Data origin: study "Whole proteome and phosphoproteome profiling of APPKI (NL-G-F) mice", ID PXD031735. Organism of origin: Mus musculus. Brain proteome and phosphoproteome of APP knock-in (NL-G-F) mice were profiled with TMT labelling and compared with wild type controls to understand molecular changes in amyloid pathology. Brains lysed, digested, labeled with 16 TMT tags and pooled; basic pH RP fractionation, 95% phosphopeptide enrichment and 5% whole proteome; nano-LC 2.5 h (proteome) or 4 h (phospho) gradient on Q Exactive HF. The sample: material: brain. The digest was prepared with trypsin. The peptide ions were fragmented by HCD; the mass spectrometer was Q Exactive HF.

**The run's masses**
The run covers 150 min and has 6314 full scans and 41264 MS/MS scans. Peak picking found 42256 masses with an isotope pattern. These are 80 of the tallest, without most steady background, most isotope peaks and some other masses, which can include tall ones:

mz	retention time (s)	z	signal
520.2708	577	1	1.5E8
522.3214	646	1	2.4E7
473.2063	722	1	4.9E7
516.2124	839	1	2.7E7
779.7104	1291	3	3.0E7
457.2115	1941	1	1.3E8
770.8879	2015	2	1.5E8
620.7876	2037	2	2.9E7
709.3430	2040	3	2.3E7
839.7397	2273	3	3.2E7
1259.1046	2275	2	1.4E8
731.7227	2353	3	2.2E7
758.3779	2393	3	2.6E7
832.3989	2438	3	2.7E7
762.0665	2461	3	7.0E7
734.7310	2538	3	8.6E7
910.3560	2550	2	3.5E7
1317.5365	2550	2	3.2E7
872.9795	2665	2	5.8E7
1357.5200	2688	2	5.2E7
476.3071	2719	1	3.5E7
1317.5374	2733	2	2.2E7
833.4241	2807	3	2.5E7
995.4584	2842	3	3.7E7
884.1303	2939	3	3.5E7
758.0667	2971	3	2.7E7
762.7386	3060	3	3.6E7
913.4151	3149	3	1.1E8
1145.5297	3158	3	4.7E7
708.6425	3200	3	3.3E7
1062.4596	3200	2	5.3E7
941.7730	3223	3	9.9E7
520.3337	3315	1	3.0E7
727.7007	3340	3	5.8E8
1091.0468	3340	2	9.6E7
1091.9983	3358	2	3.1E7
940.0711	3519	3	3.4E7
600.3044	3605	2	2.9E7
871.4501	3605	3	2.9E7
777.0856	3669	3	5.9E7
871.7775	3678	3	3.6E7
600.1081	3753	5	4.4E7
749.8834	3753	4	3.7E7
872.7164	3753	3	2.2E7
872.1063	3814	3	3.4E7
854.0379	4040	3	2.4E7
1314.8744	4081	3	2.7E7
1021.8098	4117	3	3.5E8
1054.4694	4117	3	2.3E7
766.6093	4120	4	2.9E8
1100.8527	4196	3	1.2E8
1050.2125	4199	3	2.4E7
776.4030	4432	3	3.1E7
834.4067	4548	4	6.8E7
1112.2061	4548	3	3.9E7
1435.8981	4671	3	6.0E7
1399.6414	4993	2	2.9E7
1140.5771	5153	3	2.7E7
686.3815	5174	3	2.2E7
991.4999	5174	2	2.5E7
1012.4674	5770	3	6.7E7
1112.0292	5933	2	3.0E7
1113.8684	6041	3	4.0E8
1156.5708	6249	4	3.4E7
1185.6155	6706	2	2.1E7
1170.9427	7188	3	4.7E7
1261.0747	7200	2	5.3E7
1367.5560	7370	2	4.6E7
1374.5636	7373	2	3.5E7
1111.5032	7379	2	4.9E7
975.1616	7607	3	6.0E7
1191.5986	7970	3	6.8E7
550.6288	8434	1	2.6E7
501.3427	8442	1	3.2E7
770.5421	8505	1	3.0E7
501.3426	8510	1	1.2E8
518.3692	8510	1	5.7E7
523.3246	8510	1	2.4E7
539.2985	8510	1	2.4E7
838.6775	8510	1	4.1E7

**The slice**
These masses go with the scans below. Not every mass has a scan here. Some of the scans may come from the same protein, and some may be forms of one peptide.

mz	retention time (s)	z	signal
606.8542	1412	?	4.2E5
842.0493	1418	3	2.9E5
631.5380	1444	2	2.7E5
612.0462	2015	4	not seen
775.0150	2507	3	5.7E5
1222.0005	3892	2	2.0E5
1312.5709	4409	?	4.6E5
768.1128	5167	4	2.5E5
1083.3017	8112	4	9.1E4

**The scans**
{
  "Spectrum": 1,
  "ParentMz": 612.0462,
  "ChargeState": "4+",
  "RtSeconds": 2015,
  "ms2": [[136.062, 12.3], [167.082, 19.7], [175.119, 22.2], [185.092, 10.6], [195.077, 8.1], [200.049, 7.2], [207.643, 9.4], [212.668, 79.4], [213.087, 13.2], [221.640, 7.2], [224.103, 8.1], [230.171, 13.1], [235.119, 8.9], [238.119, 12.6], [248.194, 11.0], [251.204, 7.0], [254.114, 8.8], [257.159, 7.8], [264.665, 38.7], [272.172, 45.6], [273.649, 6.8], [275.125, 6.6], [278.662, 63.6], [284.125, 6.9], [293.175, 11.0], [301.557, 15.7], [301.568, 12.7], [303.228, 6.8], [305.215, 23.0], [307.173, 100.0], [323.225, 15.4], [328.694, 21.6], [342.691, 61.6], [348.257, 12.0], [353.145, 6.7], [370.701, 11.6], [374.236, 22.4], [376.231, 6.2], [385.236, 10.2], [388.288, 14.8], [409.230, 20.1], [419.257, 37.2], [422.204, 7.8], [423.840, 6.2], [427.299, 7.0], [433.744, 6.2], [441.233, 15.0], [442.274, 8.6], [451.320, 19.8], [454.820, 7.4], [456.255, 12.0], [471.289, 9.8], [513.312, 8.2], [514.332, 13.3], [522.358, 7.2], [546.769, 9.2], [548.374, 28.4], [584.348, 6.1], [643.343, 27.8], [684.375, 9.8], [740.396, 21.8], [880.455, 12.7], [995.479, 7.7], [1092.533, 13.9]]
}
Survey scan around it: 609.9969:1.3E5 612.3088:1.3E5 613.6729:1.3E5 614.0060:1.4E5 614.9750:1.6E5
Annotation:
175.119 y1 +R
272.172 y2 +P
409.230 y3 +H
273.649 y4^2+ +H
643.343 y5 +P
740.396 y6 +P
370.701 y6^2+
419.257 b2 +[TMTpro]-GG
278.662 b3^2+ +H
307.173 b4^2+ +G
684.375 b5 +A
342.691 b5^2+
456.255 b7^2+ +IN
880.455 y8-98
995.479 y9-98
1092.533 y10-98
546.769 y10-98^2+
167.082 internal SP-18
185.092 internal SP
213.087 internal PD
235.119 internal PH
275.125 internal HH
284.125 internal APD
305.215 cleaved tag
Rank 1: [TMTpro]-GGHGAINSPSAPDAS[Phospho]PPHHPR via the M+2 peak
Assignment confidence: high, 98%
Competing matches: none found
Source protein: non-specific serine/threonine protein kinase (Lmtk3, A0A3B2WCD2)

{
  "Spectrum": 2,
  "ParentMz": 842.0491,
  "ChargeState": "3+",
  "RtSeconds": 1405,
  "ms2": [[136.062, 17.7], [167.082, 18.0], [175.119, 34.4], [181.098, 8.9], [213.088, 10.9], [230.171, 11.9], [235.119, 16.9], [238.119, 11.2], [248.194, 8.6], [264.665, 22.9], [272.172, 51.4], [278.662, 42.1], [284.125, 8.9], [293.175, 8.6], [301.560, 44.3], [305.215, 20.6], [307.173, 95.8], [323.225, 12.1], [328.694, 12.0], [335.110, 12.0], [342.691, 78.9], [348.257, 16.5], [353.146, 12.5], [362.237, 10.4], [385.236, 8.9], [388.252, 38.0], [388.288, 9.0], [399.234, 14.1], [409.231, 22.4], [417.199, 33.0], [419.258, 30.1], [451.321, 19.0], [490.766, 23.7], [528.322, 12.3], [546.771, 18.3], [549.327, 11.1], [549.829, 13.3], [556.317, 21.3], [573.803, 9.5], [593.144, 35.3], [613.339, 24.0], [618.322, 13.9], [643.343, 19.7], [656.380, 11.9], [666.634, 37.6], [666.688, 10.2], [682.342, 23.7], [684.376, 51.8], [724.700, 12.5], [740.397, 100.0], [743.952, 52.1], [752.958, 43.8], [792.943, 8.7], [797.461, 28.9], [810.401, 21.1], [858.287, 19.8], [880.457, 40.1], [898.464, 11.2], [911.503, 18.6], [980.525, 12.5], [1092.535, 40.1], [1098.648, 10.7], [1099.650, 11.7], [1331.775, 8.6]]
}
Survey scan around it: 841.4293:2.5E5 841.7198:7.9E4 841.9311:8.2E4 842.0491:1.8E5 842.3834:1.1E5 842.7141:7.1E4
Annotation:
175.119 y1 +R
272.172 y2 +P
409.231 y3 +H
643.343 y5 +PH
740.397 y6 +P
362.237 b1 +[TMTpro]-G
419.258 b2 +G
556.317 b3 +H
278.662 b3^2+
613.339 b4 +G
307.173 b4^2+
684.376 b5 +A
342.691 b5^2+
797.461 b6 +I
399.234 b6^2+
911.503 b7 +N
880.457 y8-98
1092.535 y10-98
546.771 y10-98^2+
980.525 b8-98
490.766 b8-98^2+
618.322 b11-98^2+
528.322 a3
656.380 a5
213.088 internal PD
235.119 internal PH
284.125 internal APD
305.215 cleaved tag
Rank 1: [TMTpro]-GGHGAINS[Phospho]PSAPDAS[Phospho]PPHHPR via the M+1 peak
Assignment confidence: high, 98%
Competing matches: none found
Source protein: non-specific serine/threonine protein kinase (Lmtk3, A0A3B2WCD2)

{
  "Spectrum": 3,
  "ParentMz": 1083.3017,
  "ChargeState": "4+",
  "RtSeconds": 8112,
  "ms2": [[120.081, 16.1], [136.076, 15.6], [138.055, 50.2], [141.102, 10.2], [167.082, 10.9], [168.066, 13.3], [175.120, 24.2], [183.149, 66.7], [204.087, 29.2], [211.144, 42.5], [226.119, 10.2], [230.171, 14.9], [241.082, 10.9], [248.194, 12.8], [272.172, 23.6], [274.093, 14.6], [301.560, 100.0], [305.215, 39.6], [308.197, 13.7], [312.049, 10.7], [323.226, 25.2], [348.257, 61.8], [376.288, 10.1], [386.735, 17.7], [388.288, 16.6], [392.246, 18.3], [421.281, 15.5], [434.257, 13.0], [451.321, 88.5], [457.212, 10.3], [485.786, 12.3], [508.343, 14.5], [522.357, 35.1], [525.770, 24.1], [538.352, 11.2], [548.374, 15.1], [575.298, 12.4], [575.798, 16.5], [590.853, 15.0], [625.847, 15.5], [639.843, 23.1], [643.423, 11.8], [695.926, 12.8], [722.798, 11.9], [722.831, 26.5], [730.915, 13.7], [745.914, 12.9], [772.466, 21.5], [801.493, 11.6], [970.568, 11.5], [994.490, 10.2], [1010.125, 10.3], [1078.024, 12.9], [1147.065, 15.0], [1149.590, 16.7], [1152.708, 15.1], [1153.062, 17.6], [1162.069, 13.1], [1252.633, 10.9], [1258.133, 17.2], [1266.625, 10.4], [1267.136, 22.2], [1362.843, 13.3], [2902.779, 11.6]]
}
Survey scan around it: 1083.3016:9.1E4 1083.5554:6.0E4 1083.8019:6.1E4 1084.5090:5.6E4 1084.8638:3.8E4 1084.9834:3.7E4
Annotation: -
Rank 1: no reliable match

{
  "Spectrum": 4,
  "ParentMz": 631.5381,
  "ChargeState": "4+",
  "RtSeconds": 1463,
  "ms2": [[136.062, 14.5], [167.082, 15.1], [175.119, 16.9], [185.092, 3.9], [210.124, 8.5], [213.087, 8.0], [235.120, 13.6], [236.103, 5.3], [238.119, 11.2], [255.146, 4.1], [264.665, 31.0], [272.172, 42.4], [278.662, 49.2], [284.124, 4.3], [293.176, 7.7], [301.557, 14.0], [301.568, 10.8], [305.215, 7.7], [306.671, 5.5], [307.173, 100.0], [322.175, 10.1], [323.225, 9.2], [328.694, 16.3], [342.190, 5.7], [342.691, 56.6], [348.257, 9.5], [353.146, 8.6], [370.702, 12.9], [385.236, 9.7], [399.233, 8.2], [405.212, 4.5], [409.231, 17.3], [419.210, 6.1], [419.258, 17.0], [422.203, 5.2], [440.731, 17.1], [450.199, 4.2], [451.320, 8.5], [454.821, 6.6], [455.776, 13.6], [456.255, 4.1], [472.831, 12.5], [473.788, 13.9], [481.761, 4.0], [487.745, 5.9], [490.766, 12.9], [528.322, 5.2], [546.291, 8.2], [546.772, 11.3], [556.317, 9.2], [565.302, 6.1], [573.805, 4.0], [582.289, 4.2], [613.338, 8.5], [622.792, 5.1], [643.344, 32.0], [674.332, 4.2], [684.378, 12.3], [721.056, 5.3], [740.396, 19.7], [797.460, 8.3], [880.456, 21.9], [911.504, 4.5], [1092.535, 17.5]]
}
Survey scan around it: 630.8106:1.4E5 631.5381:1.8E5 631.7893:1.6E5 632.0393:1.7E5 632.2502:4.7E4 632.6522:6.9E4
Annotation:
175.119 y1 +R
272.172 y2 +P
409.231 y3 +H
546.291 y4 +H
643.344 y5 +P
322.175 y5^2+
740.396 y6 +P
370.702 y6^2+
450.199 y12^3+
419.258 b2 +[TMTpro]-GG
556.317 b3 +H
278.662 b3^2+
613.338 b4 +G
307.173 b4^2+
684.378 b5 +A
342.691 b5^2+
797.460 b6 +I
399.233 b6^2+
911.504 b7 +N
456.255 b7^2+
255.146 y2-17
405.212 y7-98^2+
880.456 y8-98
440.731 y8-98^2+
1092.535 y10-98
546.772 y10-98^2+
582.289 y11-98^2+
674.332 y13-98^2+
490.766 b8-98^2+
622.792 b10-18^2+
528.322 a3
167.082 internal PS-18
185.092 internal PS
213.087 internal PD
235.120 internal PH
284.124 internal APD
305.215 cleaved tag
Rank 1: [TMTpro]-GGHGAINS[Phospho]PSAPDAS[Phospho]PPHHPR
Assignment confidence: high, 99%
Competing matches: none found
Source protein: non-specific serine/threonine protein kinase (Lmtk3, A0A3B2WCD2)

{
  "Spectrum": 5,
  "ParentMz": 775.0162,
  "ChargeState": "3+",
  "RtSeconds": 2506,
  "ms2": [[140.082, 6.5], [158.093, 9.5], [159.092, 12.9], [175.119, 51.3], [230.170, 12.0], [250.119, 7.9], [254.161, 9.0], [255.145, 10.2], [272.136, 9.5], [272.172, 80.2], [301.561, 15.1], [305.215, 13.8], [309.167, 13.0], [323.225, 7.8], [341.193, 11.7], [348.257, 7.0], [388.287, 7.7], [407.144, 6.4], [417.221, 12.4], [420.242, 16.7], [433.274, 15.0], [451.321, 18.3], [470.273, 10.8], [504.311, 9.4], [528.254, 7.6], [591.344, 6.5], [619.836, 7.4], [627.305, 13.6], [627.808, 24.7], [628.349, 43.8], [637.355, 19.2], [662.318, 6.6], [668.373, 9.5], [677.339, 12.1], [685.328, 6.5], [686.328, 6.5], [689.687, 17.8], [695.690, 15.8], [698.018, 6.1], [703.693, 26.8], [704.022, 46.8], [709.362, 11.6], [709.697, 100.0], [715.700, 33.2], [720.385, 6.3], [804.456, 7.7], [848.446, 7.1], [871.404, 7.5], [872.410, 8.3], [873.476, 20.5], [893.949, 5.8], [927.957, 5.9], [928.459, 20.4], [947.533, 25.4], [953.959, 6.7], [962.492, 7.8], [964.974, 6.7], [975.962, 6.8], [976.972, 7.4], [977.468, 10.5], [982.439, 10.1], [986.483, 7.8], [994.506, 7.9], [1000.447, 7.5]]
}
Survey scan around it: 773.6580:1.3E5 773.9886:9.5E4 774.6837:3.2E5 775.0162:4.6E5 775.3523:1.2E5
Annotation:
175.119 y1 +R
272.172 y2 +P
420.242 b1 +[TMTpro]-D
804.456 b4 +RVE
158.093 y1-17
254.161 y2-18
255.145 y2-17
341.193 y3-98
685.328 y7-98
871.404 y8-98
1000.447 y9-98
627.305 y11-98^2+
873.476 b5-98
159.092 W immonium
305.215 cleaved tag
627.808 y11-98^2+ M+1
686.328 y7-98 M+1
872.410 y8-98 M+1
Rank 1: [TMTpro]-DRVES[Phospho]PREWGGTES[Phospho]PR via the M+1 peak
Assignment confidence: high, 98%
Competing matches: none found
Source protein: non-specific serine/threonine protein kinase (Lmtk3, A0A3B2WCD2)

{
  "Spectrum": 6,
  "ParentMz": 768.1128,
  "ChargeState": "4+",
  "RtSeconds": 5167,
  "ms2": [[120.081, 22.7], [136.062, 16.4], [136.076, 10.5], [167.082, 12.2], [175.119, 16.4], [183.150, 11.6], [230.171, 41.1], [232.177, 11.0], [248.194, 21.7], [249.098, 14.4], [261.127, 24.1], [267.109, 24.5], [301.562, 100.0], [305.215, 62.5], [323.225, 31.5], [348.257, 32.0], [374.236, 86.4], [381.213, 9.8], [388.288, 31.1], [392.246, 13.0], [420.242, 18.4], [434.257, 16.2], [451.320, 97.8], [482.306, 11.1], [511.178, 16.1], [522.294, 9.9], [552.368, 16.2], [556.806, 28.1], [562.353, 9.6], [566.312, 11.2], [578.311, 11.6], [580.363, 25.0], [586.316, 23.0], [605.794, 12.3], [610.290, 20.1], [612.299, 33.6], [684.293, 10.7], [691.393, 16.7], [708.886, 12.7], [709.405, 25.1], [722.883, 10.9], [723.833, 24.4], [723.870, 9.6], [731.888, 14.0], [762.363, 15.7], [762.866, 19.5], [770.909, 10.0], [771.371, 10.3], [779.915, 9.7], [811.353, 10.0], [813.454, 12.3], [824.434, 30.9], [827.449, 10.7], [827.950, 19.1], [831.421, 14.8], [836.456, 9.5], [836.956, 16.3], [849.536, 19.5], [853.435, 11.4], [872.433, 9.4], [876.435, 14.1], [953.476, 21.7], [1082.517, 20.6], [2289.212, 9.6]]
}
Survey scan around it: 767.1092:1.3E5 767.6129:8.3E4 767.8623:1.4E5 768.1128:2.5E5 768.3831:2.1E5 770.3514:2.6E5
Annotation:
451.320 y1 +K[TMTpro]
580.363 y2 +E
709.405 y3 +E
824.434 y4 +D
953.476 y5 +E
1082.517 y6 +E
610.290 y7^2+ +H
684.293 b3 +[TMTpro]-S[Phospho]PD
562.353 y2-18
691.393 y3-18
586.316 b3-98
522.294 b7-98^2+
605.794 b8-98^2+
771.371 b11-98^2+
811.353 b11-18^2+
876.435 b13-98^2+
511.178 internal HEED
120.081 F immonium
305.215 cleaved tag
Rank 1: [TMTpro]-S[Phospho]PDSTLRS[Phospho]PSFPIHEEDEEK[TMTpro] via the M+1 peak
Assignment confidence: fairly high, 95%
Competing matches: none found
Source protein: E3 ubiquitin-protein ligase MGRN1 (Mgrn1, Q9D074)

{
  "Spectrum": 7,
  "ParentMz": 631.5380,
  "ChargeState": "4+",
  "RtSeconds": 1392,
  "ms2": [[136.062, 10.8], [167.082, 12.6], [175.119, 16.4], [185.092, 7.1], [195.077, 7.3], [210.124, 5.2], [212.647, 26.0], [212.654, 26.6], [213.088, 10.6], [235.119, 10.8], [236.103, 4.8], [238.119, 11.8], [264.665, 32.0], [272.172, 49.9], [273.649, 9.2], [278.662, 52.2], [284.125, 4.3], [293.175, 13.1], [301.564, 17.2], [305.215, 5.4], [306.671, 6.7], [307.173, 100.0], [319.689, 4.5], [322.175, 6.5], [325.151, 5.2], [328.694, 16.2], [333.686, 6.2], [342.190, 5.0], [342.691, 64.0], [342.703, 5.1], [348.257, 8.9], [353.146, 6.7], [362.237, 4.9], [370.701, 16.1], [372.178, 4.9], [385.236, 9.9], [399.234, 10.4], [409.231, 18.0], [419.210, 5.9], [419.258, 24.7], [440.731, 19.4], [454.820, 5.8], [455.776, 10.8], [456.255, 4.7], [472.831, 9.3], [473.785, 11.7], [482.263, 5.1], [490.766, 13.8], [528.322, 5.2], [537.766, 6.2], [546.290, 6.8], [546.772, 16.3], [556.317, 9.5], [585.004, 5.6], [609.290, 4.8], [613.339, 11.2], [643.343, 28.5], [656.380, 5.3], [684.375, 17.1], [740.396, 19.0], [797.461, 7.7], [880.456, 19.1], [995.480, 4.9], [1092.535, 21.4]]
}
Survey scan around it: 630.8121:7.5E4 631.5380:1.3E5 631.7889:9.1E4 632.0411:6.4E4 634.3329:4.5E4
Same precursor as scan 4. The peaks in common include that scan's y1, y2, y3, y4, y5, y5^2+, y6 and y6^2+.
Annotation:
175.119 y1 +R
272.172 y2 +P
409.231 y3 +H
546.290 y4 +H
273.649 y4^2+
643.343 y5 +P
322.175 y5^2+
740.396 y6 +P
370.701 y6^2+
362.237 b1 +[TMTpro]-G
419.258 b2 +G
556.317 b3 +H
278.662 b3^2+
613.339 b4 +G
307.173 b4^2+
684.375 b5 +A
342.691 b5^2+
797.461 b6 +I
399.234 b6^2+
456.255 b7^2+ +N
880.456 y8-98
440.731 y8-98^2+
995.480 y9-98
1092.535 y10-98
546.772 y10-98^2+
333.686 b5-18^2+
490.766 b8-98^2+
528.322 a3
656.380 a5
167.082 internal PS-18
185.092 internal PS
213.088 internal PD
235.119 internal PH
284.125 internal APD
372.178 internal PHH
305.215 cleaved tag
Rank 1: [TMTpro]-GGHGAINS[Phospho]PSAPDAS[Phospho]PPHHPR
Assignment confidence: high, 98%
Competing matches: none found
Source protein: non-specific serine/threonine protein kinase (Lmtk3, A0A3B2WCD2)

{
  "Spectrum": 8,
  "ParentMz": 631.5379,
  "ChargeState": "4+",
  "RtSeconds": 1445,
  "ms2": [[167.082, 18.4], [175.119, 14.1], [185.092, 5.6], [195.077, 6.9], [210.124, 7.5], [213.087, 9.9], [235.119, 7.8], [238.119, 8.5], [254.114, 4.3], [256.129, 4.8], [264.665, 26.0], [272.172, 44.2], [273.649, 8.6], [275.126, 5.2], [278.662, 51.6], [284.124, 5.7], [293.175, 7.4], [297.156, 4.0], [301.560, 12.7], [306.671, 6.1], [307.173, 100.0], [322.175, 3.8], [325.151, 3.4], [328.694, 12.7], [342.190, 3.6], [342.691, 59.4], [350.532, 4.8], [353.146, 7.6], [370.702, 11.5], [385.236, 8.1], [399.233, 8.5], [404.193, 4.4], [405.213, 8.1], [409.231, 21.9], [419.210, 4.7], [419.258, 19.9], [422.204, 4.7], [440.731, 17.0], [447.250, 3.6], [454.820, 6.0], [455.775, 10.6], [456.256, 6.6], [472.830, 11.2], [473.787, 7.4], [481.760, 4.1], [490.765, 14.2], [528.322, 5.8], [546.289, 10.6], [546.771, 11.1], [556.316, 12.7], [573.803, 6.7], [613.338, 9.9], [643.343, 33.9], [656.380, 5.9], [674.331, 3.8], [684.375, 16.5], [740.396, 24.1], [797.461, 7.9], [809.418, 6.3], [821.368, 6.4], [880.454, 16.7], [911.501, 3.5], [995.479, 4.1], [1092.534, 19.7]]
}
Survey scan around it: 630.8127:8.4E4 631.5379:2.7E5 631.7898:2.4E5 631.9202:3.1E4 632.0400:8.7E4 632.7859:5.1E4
Same precursor as scan 7. Shared peaks include scan 7's y2, y3, y4, y4^2+, y5, y5^2+, y6 and y6^2+.
Annotation:
175.119 y1 +R
272.172 y2 +P
409.231 y3 +H
546.289 y4 +H
273.649 y4^2+
643.343 y5 +P
322.175 y5^2+
740.396 y6 +P
370.702 y6^2+
419.258 b2 +[TMTpro]-GG
556.316 b3 +H
278.662 b3^2+
613.338 b4 +G
307.173 b4^2+
684.375 b5 +A
342.691 b5^2+
797.461 b6 +I
399.233 b6^2+
911.501 b7 +N
456.256 b7^2+
809.418 y7-98
405.213 y7-98^2+
880.454 y8-98
440.731 y8-98^2+
995.479 y9-98
1092.534 y10-98
546.771 y10-98^2+
674.331 y13-98^2+
447.250 b7-18^2+
490.765 b8-98^2+
528.322 a3
656.380 a5
167.082 internal PS-18
185.092 internal PS
213.087 internal PD
235.119 internal PH
238.119 internal PSA-18
256.129 internal PSA
275.126 internal HH
284.124 internal APD
Rank 1: [TMTpro]-GGHGAINS[Phospho]PSAPDAS[Phospho]PPHHPR
Assignment confidence: high, 99%
Competing matches: none found
Source protein: non-specific serine/threonine protein kinase (Lmtk3, A0A3B2WCD2)

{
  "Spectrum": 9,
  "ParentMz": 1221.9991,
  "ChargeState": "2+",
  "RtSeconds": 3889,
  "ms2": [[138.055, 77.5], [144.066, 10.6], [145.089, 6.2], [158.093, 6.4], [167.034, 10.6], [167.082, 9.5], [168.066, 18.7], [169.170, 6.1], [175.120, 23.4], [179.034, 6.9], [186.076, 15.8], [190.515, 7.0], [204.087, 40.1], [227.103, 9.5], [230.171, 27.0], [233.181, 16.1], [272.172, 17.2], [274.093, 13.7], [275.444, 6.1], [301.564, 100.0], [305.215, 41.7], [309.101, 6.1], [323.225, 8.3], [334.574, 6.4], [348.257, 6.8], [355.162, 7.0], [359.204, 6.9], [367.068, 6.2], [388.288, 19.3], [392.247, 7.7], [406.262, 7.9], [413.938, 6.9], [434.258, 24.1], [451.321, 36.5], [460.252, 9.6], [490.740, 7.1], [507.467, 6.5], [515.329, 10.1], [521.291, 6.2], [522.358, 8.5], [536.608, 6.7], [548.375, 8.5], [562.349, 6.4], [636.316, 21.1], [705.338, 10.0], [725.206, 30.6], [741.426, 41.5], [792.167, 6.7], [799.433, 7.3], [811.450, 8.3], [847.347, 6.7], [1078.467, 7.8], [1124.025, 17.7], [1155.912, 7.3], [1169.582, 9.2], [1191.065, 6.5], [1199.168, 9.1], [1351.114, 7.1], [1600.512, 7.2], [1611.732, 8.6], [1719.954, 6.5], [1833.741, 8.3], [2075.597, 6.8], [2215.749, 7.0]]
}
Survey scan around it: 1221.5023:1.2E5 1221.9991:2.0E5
Annotation:
175.120 y1 +R
515.329 y4 +QLV
741.426 y6 +PE
434.258 b1 +[TMTpro]-E
521.291 b2 +S
636.316 b3 +D
158.093 y1-17
1169.582 y10-98
705.338 b4-98
406.262 a1
305.215 cleaved tag
Rank 1: [TMTpro]-ESDS[Phospho]AEGDETES[Phospho]PEQLVR via the M+1 peak
Assignment confidence: medium, 75%
Competing matches: [TMTpro]-ESDS[Phospho]AEGDET[Phospho]ESPEQLVR via the M+1 peak (very low, 15%)
Source protein: DENN domain-containing protein 1A (Dennd1a, Q8K382)

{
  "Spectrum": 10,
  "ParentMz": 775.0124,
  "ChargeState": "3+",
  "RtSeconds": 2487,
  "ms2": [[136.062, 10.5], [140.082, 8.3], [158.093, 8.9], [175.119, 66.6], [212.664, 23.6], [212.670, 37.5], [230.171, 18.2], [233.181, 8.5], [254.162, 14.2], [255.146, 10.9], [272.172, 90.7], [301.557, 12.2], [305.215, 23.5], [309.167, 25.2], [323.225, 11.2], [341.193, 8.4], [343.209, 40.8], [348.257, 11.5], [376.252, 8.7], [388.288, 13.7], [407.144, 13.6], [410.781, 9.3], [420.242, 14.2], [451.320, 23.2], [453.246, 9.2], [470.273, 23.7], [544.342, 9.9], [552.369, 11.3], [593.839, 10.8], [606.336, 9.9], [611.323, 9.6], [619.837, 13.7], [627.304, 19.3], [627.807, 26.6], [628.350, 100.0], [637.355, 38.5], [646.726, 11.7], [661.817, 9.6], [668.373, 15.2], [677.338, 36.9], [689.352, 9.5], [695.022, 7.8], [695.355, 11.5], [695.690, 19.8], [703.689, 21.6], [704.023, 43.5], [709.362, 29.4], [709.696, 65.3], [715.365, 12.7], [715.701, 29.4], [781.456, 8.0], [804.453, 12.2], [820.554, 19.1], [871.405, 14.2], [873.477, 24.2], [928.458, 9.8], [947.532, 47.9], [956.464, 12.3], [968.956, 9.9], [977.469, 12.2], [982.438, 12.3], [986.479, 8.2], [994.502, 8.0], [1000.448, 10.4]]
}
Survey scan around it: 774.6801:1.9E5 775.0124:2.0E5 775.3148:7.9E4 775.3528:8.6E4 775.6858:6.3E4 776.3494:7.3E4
Annotation:
175.119 y1 +R
272.172 y2 +P
420.242 b1 +[TMTpro]-D
804.453 b4 +RVE
158.093 y1-17
254.162 y2-18
255.146 y2-17
341.193 y3-98
871.405 y8-98
1000.448 y9-98
627.304 y11-98^2+
873.477 b5-98
305.215 cleaved tag
627.807 y11-98^2+ M+1
Rank 1: [TMTpro]-DRVES[Phospho]PREWGGTES[Phospho]PR via the M+1 peak
Assignment confidence: fairly high, 95%
Competing matches: none found
Source protein: non-specific serine/threonine protein kinase (Lmtk3, A0A3B2WCD2)

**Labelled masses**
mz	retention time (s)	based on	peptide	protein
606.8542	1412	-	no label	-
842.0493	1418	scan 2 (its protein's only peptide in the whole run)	[TMTpro]-GGHGAINS[Phospho]PSAPDAS[Phospho]PPHHPR via the M+1 peak	Lmtk3 (rests on one peptide)
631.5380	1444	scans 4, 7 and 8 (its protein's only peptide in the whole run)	[TMTpro]-GGHGAINS[Phospho]PSAPDAS[Phospho]PPHHPR	Lmtk3 (rests on one peptide)
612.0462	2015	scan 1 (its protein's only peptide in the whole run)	[TMTpro]-GGHGAINSPSAPDAS[Phospho]PPHHPR via the M+2 peak	Lmtk3 (rests on one peptide)
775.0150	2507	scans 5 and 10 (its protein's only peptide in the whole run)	[TMTpro]-DRVES[Phospho]PREWGGTES[Phospho]PR via the M+1 peak	Lmtk3 (rests on one peptide)
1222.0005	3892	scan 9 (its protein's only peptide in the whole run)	[TMTpro]-ESDS[Phospho]AEGDETES[Phospho]PEQLVR via the M+1 peak (site uncertain)	Dennd1a (rests on one peptide)
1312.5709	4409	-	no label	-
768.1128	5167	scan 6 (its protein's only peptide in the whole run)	[TMTpro]-S[Phospho]PDSTLRS[Phospho]PSFPIHEEDEEK[TMTpro] via the M+1 peak	Mgrn1 (rests on one peptide)
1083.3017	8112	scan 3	no label	-

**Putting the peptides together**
- Scans 1, 2, 4, 5, 7, 8 and 10: 2 peptides of non-specific serine/threonine protein kinase (Lmtk3, A0A3B2WCD2). These scans cover residues 1006-1021 and 1287-1307 of its 1446 residues.